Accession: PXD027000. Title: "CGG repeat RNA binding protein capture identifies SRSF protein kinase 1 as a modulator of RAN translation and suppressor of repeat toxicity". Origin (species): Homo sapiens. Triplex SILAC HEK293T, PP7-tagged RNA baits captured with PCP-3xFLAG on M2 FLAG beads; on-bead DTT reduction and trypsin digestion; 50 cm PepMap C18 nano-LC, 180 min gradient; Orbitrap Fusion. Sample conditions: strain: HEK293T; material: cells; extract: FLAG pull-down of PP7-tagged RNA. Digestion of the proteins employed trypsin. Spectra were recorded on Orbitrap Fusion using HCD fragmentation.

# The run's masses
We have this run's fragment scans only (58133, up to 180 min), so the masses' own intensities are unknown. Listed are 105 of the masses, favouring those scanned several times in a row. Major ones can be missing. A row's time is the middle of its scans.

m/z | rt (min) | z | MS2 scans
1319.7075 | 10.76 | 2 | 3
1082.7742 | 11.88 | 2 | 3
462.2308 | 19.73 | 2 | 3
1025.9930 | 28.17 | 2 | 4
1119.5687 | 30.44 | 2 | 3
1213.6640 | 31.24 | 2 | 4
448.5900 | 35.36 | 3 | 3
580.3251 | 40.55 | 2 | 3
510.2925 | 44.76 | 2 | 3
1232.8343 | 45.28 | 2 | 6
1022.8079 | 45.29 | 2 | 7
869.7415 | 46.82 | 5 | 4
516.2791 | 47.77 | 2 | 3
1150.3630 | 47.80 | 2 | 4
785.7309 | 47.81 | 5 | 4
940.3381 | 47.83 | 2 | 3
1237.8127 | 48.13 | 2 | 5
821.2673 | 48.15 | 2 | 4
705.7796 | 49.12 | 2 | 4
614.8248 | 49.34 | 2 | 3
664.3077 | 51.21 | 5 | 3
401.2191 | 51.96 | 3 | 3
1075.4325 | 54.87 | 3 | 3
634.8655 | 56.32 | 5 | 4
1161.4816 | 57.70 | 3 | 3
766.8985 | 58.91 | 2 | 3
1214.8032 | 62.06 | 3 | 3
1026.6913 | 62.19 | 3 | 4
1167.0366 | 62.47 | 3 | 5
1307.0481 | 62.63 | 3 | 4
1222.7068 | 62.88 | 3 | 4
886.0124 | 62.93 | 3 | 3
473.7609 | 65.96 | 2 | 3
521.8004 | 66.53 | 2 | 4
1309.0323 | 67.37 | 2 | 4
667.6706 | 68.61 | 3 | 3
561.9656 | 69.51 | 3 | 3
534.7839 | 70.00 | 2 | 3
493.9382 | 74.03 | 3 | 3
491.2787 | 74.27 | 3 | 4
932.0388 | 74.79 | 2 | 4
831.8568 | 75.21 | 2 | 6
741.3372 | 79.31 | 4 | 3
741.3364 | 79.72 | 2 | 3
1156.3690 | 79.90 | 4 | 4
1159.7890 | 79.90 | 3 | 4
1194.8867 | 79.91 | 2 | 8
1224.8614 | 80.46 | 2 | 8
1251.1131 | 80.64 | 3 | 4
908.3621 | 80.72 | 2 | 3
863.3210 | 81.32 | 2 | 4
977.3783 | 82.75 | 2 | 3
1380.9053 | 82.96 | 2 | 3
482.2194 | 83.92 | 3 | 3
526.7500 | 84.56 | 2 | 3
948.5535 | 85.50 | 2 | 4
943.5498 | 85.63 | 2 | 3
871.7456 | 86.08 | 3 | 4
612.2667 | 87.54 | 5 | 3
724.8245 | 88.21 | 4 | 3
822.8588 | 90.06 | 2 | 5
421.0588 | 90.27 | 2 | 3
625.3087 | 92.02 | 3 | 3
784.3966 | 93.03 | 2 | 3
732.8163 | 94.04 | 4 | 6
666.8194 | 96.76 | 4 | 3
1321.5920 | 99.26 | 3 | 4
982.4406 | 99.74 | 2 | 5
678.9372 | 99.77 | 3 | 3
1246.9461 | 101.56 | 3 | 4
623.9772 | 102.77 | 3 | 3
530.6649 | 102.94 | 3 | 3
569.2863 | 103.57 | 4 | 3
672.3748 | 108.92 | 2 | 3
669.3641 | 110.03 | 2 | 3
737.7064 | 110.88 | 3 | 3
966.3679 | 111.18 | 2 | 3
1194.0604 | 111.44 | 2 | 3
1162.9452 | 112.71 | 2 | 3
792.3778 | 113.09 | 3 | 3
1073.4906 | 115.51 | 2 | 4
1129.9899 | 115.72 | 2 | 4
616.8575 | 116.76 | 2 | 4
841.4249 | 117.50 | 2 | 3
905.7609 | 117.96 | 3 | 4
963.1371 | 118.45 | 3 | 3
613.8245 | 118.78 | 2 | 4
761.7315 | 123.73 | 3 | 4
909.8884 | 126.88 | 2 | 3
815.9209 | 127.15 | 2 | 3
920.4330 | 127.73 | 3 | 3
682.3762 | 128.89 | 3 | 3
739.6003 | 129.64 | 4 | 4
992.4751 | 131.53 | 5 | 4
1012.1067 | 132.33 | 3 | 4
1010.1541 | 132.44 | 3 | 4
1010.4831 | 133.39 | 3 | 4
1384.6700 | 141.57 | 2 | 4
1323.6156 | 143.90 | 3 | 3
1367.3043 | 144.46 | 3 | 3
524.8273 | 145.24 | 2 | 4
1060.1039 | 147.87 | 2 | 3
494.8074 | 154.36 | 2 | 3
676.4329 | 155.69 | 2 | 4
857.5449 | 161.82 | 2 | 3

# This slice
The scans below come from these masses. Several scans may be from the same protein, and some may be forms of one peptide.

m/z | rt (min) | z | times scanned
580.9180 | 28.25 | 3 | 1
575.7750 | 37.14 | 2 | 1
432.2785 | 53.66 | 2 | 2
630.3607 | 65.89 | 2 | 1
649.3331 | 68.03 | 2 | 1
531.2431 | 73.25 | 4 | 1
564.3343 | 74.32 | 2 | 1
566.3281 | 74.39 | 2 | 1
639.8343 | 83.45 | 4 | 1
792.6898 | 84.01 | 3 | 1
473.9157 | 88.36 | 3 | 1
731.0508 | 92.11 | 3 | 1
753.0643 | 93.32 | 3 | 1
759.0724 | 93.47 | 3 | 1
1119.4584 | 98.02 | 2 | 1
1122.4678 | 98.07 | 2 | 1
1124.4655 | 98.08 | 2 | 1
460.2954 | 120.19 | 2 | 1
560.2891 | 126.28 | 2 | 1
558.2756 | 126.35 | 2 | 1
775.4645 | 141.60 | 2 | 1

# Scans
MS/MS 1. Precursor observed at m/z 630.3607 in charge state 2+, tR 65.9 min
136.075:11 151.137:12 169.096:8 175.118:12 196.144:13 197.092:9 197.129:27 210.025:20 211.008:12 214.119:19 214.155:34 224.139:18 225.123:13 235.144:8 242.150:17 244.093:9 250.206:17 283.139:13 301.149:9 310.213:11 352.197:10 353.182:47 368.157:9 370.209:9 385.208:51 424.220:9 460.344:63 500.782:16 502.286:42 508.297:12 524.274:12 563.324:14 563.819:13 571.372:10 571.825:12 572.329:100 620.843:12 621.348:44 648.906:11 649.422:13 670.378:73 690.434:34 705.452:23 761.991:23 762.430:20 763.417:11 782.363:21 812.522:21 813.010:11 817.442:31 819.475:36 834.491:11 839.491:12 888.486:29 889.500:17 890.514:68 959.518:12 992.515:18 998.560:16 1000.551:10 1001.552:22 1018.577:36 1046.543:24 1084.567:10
Suggested sequence: QLQAETEPIVK(+4.03) (0.99)
Source protein: Eukaryotic translation initiation factor 3 subunit E (EIF3E, P60228)
Fragment assignments: {"y(1)": 151.137, "a(2)": 214.155, "b(2)-H2O": 224.139, "b(2)-NH3": 225.123, "b(2)": 242.150, "y(2)": 250.206, "internal PIV": 310.213, "b(3)-H2O": 352.197, "b(3)-NH3": 353.182, "b(3)": 370.209, "b(4)-NH3": 424.220, "y(4)": 460.344, "y(9)-H2O++": 500.782, "y(5)-H2O": 571.372, "y(6)": 690.434, "b(7)-H2O": 782.363, "y(7)": 819.475, "y(8)": 890.514, "b(9)-H2O": 992.515, "y(9)-NH3": 1001.552, "y(9)": 1018.577}

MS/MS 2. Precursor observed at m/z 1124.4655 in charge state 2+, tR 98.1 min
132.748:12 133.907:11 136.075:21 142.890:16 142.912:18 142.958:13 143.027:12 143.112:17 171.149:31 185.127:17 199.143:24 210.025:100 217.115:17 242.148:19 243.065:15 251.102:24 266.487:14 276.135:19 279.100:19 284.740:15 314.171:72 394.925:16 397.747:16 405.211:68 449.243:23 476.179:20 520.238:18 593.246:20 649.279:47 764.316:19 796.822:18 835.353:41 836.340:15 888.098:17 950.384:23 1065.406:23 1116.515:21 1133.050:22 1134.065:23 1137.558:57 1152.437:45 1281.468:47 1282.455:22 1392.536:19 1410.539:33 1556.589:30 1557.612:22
Suggested sequence: VVDYSQFQESDDADEDYGR(+10.01) (0.99)
Source protein: Nuclear ubiquitous casein and cyclin-dependent kinase substrate 1 (NUCKS1, Q9H1E3)
Fragment assignments: {"Imm-Y": 136.075, "a(2)": 171.149, "y(1)": 185.127, "b(2)": 199.143, "y(2)": 242.148, "internal YS": 251.102, "internal QF": 276.135, "b(3)": 314.171, "y(3)": 405.211, "y(4)": 520.238, "y(5)": 649.279, "y(6)": 764.316, "y(7)": 835.353, "y(8)": 950.384, "y(9)": 1065.406, "y(10)": 1152.437, "y(11)": 1281.468, "y(13)": 1556.589}

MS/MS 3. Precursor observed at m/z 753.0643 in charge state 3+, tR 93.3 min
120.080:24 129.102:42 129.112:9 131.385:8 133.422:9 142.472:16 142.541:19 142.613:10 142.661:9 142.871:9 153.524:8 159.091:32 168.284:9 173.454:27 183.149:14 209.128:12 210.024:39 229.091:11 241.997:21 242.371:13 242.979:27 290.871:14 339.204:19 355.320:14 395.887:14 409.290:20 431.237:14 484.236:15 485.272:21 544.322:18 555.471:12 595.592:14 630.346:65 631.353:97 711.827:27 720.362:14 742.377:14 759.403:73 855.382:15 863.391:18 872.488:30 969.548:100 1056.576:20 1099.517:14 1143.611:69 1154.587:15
Suggested sequence: LKETIDNNSVSSPLQSLQQR (0.90)
Source protein: Eukaryotic translation initiation factor 3 subunit E (EIF3E, P60228)
Fragment assignments: {"Imm-R": 129.112, "internal NN": 229.091, "internal PLQ": 339.204, "y(3)": 431.237, "y(8)++": 485.272, "y(4)": 544.322, "y(5)": 631.353, "y(6)-NH3": 742.377, "y(6)": 759.403, "y(7)": 872.488, "y(8)": 969.548, "y(9)": 1056.576, "y(10)": 1143.611}

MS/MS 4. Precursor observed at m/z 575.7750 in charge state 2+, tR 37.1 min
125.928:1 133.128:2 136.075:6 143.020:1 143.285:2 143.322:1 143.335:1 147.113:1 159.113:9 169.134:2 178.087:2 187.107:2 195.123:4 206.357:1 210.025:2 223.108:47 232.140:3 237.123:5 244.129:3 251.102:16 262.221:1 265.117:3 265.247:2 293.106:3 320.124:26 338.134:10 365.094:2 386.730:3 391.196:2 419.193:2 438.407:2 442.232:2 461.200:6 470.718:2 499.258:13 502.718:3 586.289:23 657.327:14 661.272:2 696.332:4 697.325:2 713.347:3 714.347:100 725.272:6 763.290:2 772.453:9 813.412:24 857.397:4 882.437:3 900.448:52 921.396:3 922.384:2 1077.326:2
Suggested sequence: SYSVGASGSSSR(+6.02) (0.99)
Source protein: Cleavage and polyadenylation specificity factor subunit 7 (CPSF7, Q8N684)
Fragment assignments: {"Imm-Y": 136.075, "internal SV-CO": 159.113, "internal SV": 187.107, "a(2)": 223.108, "internal SVG": 244.129, "b(2)": 251.102, "b(3)-H2O": 320.124, "b(3)": 338.134, "b(4)-H2O": 419.193, "y(4)": 442.232, "y(5)": 499.258, "y(6)": 586.289, "y(7)": 657.327, "y(8)-H2O": 696.332, "y(8)-NH3": 697.325, "y(8)": 714.347, "y(9)": 813.412, "y(10)-H2O": 882.437, "y(10)": 900.448}

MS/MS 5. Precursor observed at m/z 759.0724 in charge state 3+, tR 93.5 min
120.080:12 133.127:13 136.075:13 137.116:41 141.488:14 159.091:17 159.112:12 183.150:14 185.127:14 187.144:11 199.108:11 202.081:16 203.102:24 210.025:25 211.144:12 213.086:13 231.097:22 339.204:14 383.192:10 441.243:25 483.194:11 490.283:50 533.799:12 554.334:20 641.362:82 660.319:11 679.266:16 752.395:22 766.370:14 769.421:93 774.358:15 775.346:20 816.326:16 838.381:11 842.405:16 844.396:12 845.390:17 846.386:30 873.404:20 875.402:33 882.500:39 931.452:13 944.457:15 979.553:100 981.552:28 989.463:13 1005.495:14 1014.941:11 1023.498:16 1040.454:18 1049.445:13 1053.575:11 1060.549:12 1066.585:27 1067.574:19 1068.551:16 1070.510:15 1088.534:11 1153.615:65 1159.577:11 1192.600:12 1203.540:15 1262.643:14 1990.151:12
Suggested sequence: LK(+8.01)ETIDNNSVSSPLQSLQQR(+10.01) (0.90)
Source protein: Eukaryotic translation initiation factor 3 subunit E (EIF3E, P60228)
Fragment assignments: {"internal PL-CO": 183.150, "y(1)": 185.127, "internal NS": 202.081, "internal ET-CO": 203.102, "internal PL": 211.144, "internal ET-H2O": 213.086, "internal ET": 231.097, "internal PLQ": 339.204, "y(3)": 441.243, "y(8)++": 490.283, "y(9)++": 533.799, "y(4)": 554.334, "y(5)": 641.362, "y(6)-NH3": 752.395, "y(6)": 769.421, "y(7)": 882.500, "y(8)": 979.553, "b(9)-H2O": 1005.495, "y(9)": 1066.585, "y(10)": 1153.615, "b(11)-NH3": 1192.600}

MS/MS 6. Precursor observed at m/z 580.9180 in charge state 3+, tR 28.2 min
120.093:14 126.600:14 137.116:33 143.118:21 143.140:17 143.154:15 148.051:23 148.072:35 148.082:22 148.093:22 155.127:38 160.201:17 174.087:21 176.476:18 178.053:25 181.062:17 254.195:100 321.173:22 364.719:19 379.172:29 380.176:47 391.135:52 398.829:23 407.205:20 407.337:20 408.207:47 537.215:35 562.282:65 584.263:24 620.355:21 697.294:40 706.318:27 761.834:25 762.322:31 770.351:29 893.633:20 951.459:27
Suggested sequence: NSQEDSEDSEDK(+8.01)DVK(+8.01) (0.85); or other (0.15)
Source protein: Nuclear ubiquitous casein and cyclin-dependent kinase substrate 1 (NUCKS1, Q9H1E3)
Fragment assignments: {"y(1)-H2O": 137.116, "y(1)": 155.127, "a(2)": 174.087, "y(2)": 254.195, "y(10)++": 584.263, "y(5)": 620.355, "y(12)-H2O++": 697.294, "y(8)": 951.459}

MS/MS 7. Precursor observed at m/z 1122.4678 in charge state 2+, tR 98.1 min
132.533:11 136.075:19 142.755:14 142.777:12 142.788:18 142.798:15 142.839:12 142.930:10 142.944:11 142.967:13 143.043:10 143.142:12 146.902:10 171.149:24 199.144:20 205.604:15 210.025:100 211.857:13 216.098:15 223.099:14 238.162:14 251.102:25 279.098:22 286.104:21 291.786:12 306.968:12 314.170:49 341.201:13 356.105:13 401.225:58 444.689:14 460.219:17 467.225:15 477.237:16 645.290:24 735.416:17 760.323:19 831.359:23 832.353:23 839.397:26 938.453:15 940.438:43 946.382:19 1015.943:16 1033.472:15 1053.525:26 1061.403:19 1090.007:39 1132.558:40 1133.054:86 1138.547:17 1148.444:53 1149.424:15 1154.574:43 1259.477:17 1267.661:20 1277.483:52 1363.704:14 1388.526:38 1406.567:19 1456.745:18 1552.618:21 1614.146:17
Compared with scan 2, this peptide measures about 4.00 Da lighter. The peaks in common include that scan's b(2) and b(3). Moved by the same mass: that scan's y(3) to 401.225, y(5) to 645.290, y(6) to 760.323, y(7) to 831.359, y(8) to 946.382.
Suggested sequence: VVDYSQFQESDDADEDYGR(+6.02) (0.99)
Source protein: Nuclear ubiquitous casein and cyclin-dependent kinase substrate 1 (NUCKS1, Q9H1E3)
Fragment assignments: {"Imm-Y": 136.075, "a(2)": 171.149, "b(2)": 199.144, "y(2)": 238.162, "b(3)": 314.170, "y(3)": 401.225, "b(4)": 477.237, "y(5)": 645.290, "y(6)": 760.323, "y(7)": 831.359, "b(7)": 839.397, "y(8)": 946.382, "y(9)": 1061.403, "y(10)": 1148.444, "y(11)-H2O": 1259.477, "y(11)": 1277.483, "y(12)-NH3": 1388.526, "y(13)": 1552.618}

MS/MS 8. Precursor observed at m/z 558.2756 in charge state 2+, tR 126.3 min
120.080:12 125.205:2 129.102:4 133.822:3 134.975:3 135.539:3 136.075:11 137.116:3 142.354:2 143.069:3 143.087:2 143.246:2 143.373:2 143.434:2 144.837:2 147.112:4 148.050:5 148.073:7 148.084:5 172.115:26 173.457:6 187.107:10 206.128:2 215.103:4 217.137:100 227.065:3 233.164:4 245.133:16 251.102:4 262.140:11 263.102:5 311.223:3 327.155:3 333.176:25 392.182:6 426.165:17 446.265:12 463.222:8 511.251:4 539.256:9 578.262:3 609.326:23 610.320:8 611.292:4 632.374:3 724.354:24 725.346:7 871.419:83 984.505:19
Suggested sequence: MLFDYLADK (0.99)
Source protein: Eukaryotic translation initiation factor 3 subunit E (EIF3E, P60228)
Fragment assignments: {"Imm-F": 120.080, "y(1)-H2O": 129.102, "Imm-Y": 136.075, "y(1)": 147.112, "a(2)": 217.137, "b(2)": 245.133, "y(2)": 262.140, "internal FD": 263.102, "y(3)": 333.176, "internal DYL": 392.182, "internal FDY": 426.165, "y(4)": 446.265, "internal DYLA": 463.222, "y(5)": 609.326, "y(6)": 724.354, "y(7)": 871.419, "y(8)": 984.505}

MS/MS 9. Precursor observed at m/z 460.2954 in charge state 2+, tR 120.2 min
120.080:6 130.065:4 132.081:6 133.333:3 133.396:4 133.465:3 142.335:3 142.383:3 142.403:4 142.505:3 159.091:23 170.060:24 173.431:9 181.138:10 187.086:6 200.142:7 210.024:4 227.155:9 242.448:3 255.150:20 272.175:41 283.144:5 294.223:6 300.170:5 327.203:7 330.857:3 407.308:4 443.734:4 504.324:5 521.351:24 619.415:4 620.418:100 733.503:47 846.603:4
Suggested sequence: WIVNLIR(+6.02) (0.99)
Source protein: Eukaryotic translation initiation factor 3 subunit E (EIF3E, P60228)
Fragment assignments: {"Imm-W": 159.091, "y(1)": 181.138, "a(2)": 272.175, "y(2)": 294.223, "b(2)": 300.170, "internal IVN": 327.203, "y(3)": 407.308, "y(4)-NH3": 504.324, "y(4)": 521.351, "y(5)": 620.418, "y(6)": 733.503}

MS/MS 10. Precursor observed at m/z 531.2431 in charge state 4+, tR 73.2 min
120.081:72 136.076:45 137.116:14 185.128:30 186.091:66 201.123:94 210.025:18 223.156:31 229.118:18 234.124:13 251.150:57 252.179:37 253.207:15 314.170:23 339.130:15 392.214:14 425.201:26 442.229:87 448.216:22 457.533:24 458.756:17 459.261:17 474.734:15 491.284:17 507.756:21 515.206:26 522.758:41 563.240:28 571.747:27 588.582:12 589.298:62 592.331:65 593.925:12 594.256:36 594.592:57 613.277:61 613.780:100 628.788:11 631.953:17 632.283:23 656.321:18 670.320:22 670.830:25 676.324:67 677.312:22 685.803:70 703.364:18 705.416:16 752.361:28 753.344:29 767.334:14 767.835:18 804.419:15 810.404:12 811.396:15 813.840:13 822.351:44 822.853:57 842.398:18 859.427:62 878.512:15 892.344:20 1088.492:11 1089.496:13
Suggested sequence: DLLHNEDR(+10.01)HDDYFQER(+10.01) (0.99)
Source protein: Cleavage and polyadenylation specificity factor subunit 7 (CPSF7, Q8N684)
Fragment assignments: {"Imm-F": 120.081, "Imm-Y": 136.076, "y(1)": 185.128, "a(2)": 201.123, "b(2)": 229.118, "y(2)": 314.170, "y(3)-NH3": 425.201, "y(3)": 442.229, "b(11)+++": 457.533, "y(4)": 589.298, "y(13)+++": 594.256, "y(13)+++ isotope": 594.592, "y(14)+++": 631.953, "y(14)+++ isotope": 632.283, "b(11)++": 685.803, "y(5)": 752.361, "b(12)++": 767.334, "b(12)++ isotope": 767.835, "y(12)-NH3++": 813.840, "y(12)++": 822.351, "y(12)++ isotope": 822.853}

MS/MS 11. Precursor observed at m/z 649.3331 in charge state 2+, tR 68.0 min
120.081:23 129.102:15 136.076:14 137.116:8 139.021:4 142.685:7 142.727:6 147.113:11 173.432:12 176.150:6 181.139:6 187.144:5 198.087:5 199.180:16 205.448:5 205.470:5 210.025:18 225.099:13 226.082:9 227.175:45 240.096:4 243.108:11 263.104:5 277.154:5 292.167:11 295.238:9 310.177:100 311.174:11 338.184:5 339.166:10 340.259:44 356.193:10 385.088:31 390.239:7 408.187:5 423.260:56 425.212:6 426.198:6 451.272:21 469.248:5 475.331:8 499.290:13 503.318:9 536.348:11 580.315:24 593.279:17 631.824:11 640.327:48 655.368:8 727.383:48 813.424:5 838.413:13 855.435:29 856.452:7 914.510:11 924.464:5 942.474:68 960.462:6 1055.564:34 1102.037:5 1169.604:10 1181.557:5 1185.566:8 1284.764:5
Suggested sequence: QNLSQFEAQAR(+6.02) (0.99)
Source protein: Cleavage and polyadenylation specificity factor subunit 7 (CPSF7, Q8N684)
Fragment assignments: {"Imm-F": 120.081, "y(1)": 181.139, "b(2)-H2O": 225.099, "b(2)-NH3": 226.082, "b(2)": 243.108, "b(3)-H2O": 338.184, "b(3)-NH3": 339.166, "b(3)": 356.193, "b(4)-H2O": 425.212, "b(4)-NH3": 426.198, "y(4)": 451.272, "y(5)": 580.315, "prec-H2O++": 640.327, "y(6)": 727.383, "y(7)-NH3": 838.413, "y(7)": 855.435, "y(8)-H2O": 924.464, "y(8)": 942.474, "y(9)": 1055.564, "y(10)": 1169.604}

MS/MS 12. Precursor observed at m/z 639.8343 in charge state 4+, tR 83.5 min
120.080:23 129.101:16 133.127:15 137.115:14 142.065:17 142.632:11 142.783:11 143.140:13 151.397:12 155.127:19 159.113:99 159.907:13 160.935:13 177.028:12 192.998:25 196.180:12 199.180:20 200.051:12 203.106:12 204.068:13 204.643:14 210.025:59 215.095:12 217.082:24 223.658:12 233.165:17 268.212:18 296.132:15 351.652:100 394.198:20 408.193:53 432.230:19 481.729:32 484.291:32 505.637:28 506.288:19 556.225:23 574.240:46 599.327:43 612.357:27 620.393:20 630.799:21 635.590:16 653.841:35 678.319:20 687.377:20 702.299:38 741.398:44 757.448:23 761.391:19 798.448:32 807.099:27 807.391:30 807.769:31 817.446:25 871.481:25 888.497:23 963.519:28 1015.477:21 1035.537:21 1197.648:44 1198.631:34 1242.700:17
Suggested sequence: HPDSHQLFIGNLPHEVDK(+8.01)SELK(+8.01) (0.99)
Source protein: Ras GTPase-activating protein-binding protein 1 (G3BP1, Q13283)
Fragment assignments: {"Imm-F": 120.080, "y(1)-H2O": 137.115, "y(1)": 155.127, "y(2)": 268.212, "b(6)++": 351.652, "b(7)++": 408.193, "b(8)++": 481.729, "y(4)": 484.291, "b(5)-H2O": 556.225, "b(5)": 574.240, "y(10)++": 599.327, "y(5)": 620.393, "prec-NH3++++": 635.590, "internal PDSHQL": 678.319, "b(6)": 702.299, "y(13)++": 741.398, "y(21)+++": 807.099, "y(15)++": 871.481, "y(8)": 963.519, "y(10)": 1197.648}

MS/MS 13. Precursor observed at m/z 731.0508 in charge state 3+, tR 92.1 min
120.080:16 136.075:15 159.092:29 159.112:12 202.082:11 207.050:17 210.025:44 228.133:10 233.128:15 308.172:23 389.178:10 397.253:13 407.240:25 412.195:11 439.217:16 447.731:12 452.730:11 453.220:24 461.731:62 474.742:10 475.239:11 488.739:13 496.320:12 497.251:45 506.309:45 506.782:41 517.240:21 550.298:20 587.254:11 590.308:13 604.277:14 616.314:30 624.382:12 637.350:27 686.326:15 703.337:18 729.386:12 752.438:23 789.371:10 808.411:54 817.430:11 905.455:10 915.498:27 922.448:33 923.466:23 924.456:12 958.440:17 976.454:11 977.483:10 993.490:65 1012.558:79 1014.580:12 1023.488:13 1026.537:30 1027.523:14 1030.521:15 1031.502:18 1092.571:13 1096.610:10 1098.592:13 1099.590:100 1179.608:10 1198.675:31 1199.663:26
Suggested sequence: LGHVVMGNNAVSPYQQVIEK(+8.01) (0.99)
Source protein: Eukaryotic translation initiation factor 3 subunit E (EIF3E, P60228)
Fragment assignments: {"Imm-Y": 136.075, "internal QV": 228.133, "b(3)": 308.172, "y(3)": 397.253, "b(4)": 407.240, "b(9)-H2O++": 452.730, "b(9)-NH3++": 453.220, "b(9)++": 461.731, "b(10)-NH3++": 488.739, "y(4)": 496.320, "b(10)++": 497.251, "b(5)": 506.309, "y(8)++": 506.782, "internal PYQQ": 517.240, "y(9)++": 550.298, "b(12)++": 590.308, "internal PYQQV": 616.314, "y(5)": 624.382, "b(6)": 637.350, "y(6)": 752.438, "b(8)": 808.411, "y(7)": 915.498, "b(9)": 922.448, "b(10)": 993.490, "y(8)": 1012.558, "y(19)-H2O++": 1030.521, "b(11)": 1092.571, "y(9)": 1099.590, "b(12)": 1179.608}

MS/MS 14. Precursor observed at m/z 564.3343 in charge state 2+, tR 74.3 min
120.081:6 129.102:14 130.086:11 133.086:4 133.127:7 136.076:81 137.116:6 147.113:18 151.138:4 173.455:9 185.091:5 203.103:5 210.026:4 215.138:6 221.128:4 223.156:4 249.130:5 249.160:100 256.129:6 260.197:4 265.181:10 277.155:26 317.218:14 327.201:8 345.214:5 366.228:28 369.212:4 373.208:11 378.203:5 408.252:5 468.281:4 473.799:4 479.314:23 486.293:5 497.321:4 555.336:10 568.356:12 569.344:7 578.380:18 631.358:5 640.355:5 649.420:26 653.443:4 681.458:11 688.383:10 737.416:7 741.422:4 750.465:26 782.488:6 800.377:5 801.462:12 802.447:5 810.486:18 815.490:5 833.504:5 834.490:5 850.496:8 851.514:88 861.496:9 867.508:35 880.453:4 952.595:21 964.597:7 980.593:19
Suggested sequence: YLTTAVITNK(+4.03) (0.99)
Source protein: Eukaryotic translation initiation factor 3 subunit E (EIF3E, P60228)
Fragment assignments: {"y(1)-H2O": 133.127, "Imm-Y": 136.076, "y(1)": 151.138, "internal TT-H2O": 185.091, "internal TT": 203.103, "internal LT": 215.138, "a(2)": 249.160, "y(2)": 265.181, "b(2)": 277.155, "y(3)": 366.228, "internal TTAV": 373.208, "b(3)": 378.203, "y(9)-H2O++": 473.799, "y(4)": 479.314, "prec-H2O++": 555.336, "y(5)": 578.380, "y(6)": 649.420, "y(7)": 750.465, "y(8)-H2O": 833.504, "y(8)-NH3": 834.490, "y(8)": 851.514, "y(9)": 964.597}

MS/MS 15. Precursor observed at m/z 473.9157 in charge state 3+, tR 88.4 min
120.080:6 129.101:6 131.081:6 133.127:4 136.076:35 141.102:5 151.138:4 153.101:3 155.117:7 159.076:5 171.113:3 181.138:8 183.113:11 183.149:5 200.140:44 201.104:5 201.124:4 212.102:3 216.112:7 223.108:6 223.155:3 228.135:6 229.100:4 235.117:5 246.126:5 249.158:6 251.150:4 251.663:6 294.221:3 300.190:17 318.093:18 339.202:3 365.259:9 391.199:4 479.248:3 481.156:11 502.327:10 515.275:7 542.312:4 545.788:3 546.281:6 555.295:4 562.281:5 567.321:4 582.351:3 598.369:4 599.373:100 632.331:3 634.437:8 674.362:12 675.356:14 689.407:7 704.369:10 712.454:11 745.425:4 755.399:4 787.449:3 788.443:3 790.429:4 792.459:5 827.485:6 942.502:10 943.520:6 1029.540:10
Suggested sequence: NLYSDDIPHALR(+6.02) (0.99)
Source protein: Eukaryotic translation initiation factor 3 subunit E (EIF3E, P60228)
Fragment assignments: {"Imm-Y": 136.076, "y(1)": 181.138, "a(2)": 200.140, "b(2)": 228.135, "internal PH": 235.117, "y(4)++": 251.663, "y(2)": 294.221, "y(5)++": 300.190, "internal SDD": 318.093, "y(3)": 365.259, "b(3)": 391.199, "internal YSDD": 481.156, "y(4)": 502.327, "y(9)++": 515.275, "y(5)-NH3": 582.351, "y(5)": 599.373, "y(6)": 712.454, "y(7)": 827.485, "y(8)": 942.502, "y(9)": 1029.540}

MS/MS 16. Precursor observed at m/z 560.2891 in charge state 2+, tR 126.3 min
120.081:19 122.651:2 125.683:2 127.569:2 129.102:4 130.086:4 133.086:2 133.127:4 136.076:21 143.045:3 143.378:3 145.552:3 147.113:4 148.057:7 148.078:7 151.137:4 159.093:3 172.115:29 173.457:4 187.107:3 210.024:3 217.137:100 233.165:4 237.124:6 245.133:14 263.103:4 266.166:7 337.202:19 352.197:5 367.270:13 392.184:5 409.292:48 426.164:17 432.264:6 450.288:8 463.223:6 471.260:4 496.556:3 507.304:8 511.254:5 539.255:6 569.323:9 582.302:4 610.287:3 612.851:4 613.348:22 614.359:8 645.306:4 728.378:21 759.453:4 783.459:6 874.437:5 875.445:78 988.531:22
Compared with scan 8, the neutral mass is about 4.03 Da heavier. Shared peaks include scan 8's b(2). Moved by the same mass: that scan's y(1) to 151.137, y(2) to 266.166, y(3) to 337.202, y(4) to 450.288, y(5) to 613.348.
Suggested sequence: MLFDYLADK(+4.03) (0.99)
Source protein: Eukaryotic translation initiation factor 3 subunit E (EIF3E, P60228)
Fragment assignments: {"Imm-F": 120.081, "y(1)-H2O": 133.127, "Imm-Y": 136.076, "y(1)": 151.137, "a(2)": 217.137, "b(2)": 245.133, "internal FD": 263.103, "y(2)": 266.166, "y(3)": 337.202, "internal DYL": 392.184, "internal FDY": 426.164, "y(4)": 450.288, "internal DYLA": 463.223, "internal LFDY": 539.255, "y(5)": 613.348, "y(6)": 728.378, "y(7)": 875.445, "y(8)": 988.531}

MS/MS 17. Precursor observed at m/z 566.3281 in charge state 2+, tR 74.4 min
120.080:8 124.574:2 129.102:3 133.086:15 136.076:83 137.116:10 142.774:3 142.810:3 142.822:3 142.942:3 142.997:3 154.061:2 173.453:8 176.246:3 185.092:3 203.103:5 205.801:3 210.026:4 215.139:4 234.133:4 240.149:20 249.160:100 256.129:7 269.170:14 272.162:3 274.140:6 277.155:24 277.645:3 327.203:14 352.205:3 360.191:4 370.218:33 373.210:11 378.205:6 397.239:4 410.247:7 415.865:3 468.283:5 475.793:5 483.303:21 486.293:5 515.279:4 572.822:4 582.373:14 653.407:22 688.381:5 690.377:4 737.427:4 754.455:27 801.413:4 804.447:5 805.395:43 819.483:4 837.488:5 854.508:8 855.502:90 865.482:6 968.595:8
Compared with scan 14, the neutral mass is about 3.99 Da heavier. The peaks in common include that scan's b(2) and b(3). Shifted by that mass: that scan's y(2) to 269.170, y(3) to 370.218, y(4) to 483.303, y(5) to 582.373, y(6) to 653.407.
Suggested sequence: YLTTAVITNK(+8.01) (0.99)
Source protein: Eukaryotic translation initiation factor 3 subunit E (EIF3E, P60228)
Fragment assignments: {"Imm-Y": 136.076, "y(1)-H2O": 137.116, "internal TT-H2O": 185.092, "internal TT": 203.103, "internal LT": 215.139, "a(2)": 249.160, "internal TTA-H2O": 256.129, "y(2)": 269.170, "internal TAV": 272.162, "internal TTA": 274.140, "b(2)": 277.155, "y(6)++": 327.203, "y(3)-H2O": 352.205, "b(3)-H2O": 360.191, "y(3)": 370.218, "internal TTAV": 373.210, "b(3)": 378.205, "y(9)-H2O++": 475.793, "y(4)": 483.303, "y(5)": 582.373, "y(6)": 653.407, "y(7)-NH3": 737.427, "y(7)": 754.455, "y(8)-H2O": 837.488, "y(8)": 855.502, "y(9)": 968.595}

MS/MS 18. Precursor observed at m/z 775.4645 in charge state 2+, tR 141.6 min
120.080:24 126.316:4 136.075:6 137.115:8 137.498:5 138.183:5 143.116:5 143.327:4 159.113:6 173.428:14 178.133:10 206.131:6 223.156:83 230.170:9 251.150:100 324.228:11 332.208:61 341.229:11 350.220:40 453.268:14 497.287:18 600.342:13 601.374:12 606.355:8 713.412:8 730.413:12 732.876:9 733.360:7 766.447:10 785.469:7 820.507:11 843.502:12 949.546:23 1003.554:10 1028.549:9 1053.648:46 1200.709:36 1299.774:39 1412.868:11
Suggested sequence: HLVFPLLEFLSVK(+8.01) (0.99)
Source protein: Eukaryotic translation initiation factor 3 subunit E (EIF3E, P60228)
Fragment assignments: {"Imm-F": 120.080, "y(1)-H2O": 137.115, "a(2)": 223.156, "b(2)": 251.150, "internal PLL": 324.228, "b(3)-H2O": 332.208, "y(3)": 341.229, "b(3)": 350.220, "internal PLLE": 453.268, "b(4)": 497.287, "internal PLLEF": 600.342, "y(5)": 601.374, "y(6)": 730.413, "prec-H2O++": 766.447, "b(7)": 820.507, "y(7)": 843.502, "b(8)": 949.546, "y(9)": 1053.648, "y(10)": 1200.709, "y(11)": 1299.774, "y(12)": 1412.868}

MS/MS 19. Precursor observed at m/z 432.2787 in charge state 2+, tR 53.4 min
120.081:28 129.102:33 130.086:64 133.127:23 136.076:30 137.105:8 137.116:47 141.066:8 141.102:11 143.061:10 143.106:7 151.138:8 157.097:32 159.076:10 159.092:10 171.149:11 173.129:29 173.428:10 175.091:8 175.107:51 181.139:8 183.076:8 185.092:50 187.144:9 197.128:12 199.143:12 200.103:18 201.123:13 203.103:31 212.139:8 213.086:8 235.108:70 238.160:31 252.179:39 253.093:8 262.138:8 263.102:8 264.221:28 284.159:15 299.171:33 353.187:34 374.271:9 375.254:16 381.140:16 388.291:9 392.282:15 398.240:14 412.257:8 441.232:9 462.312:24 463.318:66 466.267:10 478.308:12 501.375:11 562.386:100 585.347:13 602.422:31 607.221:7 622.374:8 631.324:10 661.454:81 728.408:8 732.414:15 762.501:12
Suggested sequence: TTVVAQLK(+4.03) (0.99)
Source protein: Eukaryotic translation initiation factor 3 subunit E (EIF3E, P60228)
Fragment assignments: {"y(1)-H2O": 133.127, "y(1)": 151.138, "a(2)": 175.107, "b(2)-H2O": 185.092, "b(2)": 203.103, "y(2)": 264.221, "b(3)-H2O": 284.159, "internal VAQ": 299.171, "y(3)-H2O": 374.271, "y(3)-NH3": 375.254, "y(3)": 392.282, "internal VVAQ": 398.240, "internal VAQL": 412.257, "y(4)": 463.318, "y(5)": 562.386, "y(6)": 661.454, "y(7)": 762.501}

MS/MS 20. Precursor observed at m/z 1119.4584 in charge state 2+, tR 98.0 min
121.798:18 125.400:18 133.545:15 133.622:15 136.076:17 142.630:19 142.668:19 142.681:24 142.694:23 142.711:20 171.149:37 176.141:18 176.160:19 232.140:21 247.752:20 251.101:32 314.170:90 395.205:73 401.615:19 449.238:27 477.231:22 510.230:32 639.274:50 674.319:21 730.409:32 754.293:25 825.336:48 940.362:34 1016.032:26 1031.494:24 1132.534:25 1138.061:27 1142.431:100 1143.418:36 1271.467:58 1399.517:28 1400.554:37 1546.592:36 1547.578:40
Against scan 7, this peptide measures about 6.02 Da lighter. Shared peaks include that scan's b(3) and b(4). Moved by the same mass: scan 7's y(2) to 232.140, y(3) to 395.205, y(5) to 639.274, y(6) to 754.293, y(7) to 825.336.
Suggested sequence: VVDYSQFQESDDADEDYGR (0.99)
Source protein: Nuclear ubiquitous casein and cyclin-dependent kinase substrate 1 (NUCKS1, Q9H1E3)
Fragment assignments: {"Imm-Y": 136.076, "a(2)": 171.149, "y(2)": 232.140, "internal YS": 251.101, "b(3)": 314.170, "y(3)": 395.205, "a(4)": 449.238, "b(4)": 477.231, "y(4)": 510.230, "y(5)": 639.274, "b(6)-H2O": 674.319, "y(6)": 754.293, "y(7)": 825.336, "y(8)": 940.362, "y(10)": 1142.431, "y(11)": 1271.467, "y(12)": 1399.517, "y(13)": 1546.592}

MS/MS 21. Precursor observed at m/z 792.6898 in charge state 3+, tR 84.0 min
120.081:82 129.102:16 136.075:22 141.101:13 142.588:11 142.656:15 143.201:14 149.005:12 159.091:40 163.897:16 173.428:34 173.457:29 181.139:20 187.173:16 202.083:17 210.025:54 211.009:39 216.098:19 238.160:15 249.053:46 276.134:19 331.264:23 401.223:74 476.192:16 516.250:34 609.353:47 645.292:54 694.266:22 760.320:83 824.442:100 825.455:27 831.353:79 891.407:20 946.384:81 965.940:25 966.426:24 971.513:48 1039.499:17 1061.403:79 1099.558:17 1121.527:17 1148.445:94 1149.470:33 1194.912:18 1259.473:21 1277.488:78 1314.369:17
Relative to scan 7, this peptide measures about 132.13 Da heavier. The peaks in common include that scan's y(3), y(5), y(6), y(7), y(8), y(9), y(10) and y(11). Shifted by that mass: scan 7's b(2) to 331.264 (b(3) here), b(4) to 609.353 (b(5) here), b(7) to 971.513 (b(8) here).
Suggested sequence: K(+4.03)VVDYSQFQESDDADEDYGR(+6.02) (0.99)
Source protein: Nuclear ubiquitous casein and cyclin-dependent kinase substrate 1 (NUCKS1, Q9H1E3)
Fragment assignments: {"Imm-F": 120.081, "Imm-Y": 136.075, "y(1)": 181.139, "internal SQ": 216.098, "y(2)": 238.160, "internal QF": 276.134, "b(3)": 331.264, "y(3)": 401.223, "y(4)": 516.250, "b(5)": 609.353, "y(5)": 645.292, "y(12)-H2O++": 694.266, "y(6)": 760.320, "b(7)": 824.442, "y(7)": 831.353, "y(8)": 946.384, "b(8)": 971.513, "y(9)": 1061.403, "b(9)": 1099.558, "y(10)": 1148.445, "y(11)-H2O": 1259.473, "y(11)": 1277.488}

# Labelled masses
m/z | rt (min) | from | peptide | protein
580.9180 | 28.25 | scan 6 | NSQEDSEDSEDK(+8.01)DVK(+8.01) | NUCKS1
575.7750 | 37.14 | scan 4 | SYSVGASGSSSR(+6.02) | CPSF7
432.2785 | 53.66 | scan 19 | TTVVAQLK(+4.03) | EIF3E
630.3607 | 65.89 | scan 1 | QLQAETEPIVK(+4.03) | EIF3E
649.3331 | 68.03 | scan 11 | QNLSQFEAQAR(+6.02) | CPSF7
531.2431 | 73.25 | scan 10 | DLLHNEDR(+10.01)HDDYFQER(+10.01) | CPSF7
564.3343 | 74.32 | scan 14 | YLTTAVITNK(+4.03) | EIF3E
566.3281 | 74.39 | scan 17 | YLTTAVITNK(+8.01) | EIF3E
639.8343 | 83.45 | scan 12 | HPDSHQLFIGNLPHEVDK(+8.01)SELK(+8.01) | G3BP1
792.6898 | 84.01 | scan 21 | K(+4.03)VVDYSQFQESDDADEDYGR(+6.02) | NUCKS1
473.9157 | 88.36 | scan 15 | NLYSDDIPHALR(+6.02) | EIF3E
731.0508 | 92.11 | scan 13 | LGHVVMGNNAVSPYQQVIEK(+8.01) | EIF3E
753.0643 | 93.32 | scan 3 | LKETIDNNSVSSPLQSLQQR | EIF3E
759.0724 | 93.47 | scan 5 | LK(+8.01)ETIDNNSVSSPLQSLQQR(+10.01) | EIF3E
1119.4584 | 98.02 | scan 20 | VVDYSQFQESDDADEDYGR | NUCKS1
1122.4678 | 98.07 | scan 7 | VVDYSQFQESDDADEDYGR(+6.02) | NUCKS1
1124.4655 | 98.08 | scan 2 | VVDYSQFQESDDADEDYGR(+10.01) | NUCKS1
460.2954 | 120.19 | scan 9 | WIVNLIR(+6.02) | EIF3E
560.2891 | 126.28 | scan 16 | MLFDYLADK(+4.03) | EIF3E
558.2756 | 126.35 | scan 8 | MLFDYLADK | EIF3E
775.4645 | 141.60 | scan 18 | HLVFPLLEFLSVK(+8.01) | EIF3E

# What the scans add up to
- Scans 1, 3, 5, 8, 9, 13, 14, 15, 16, 17, 18 and 19: 9 peptides of Eukaryotic translation initiation factor 3 subunit E (EIF3E, P60228). These scans cover residues 17-29, 60-71, 75-93, 112-120, 192-211, 256-265, 370-376 and 388-407 of its 445 residues.
- Scans 2, 6, 7, 20 and 21: 3 peptides of Nuclear ubiquitous casein and cyclin-dependent kinase substrate 1 (NUCKS1, Q9H1E3). These scans cover residues 9-28 and 53-67 of its 243 residues.
- Scans 4, 10 and 11: 3 peptides of Cleavage and polyadenylation specificity factor subunit 7 (CPSF7, Q8N684). These scans cover residues 163-173, 407-418 and 440-455 of its 471 residues.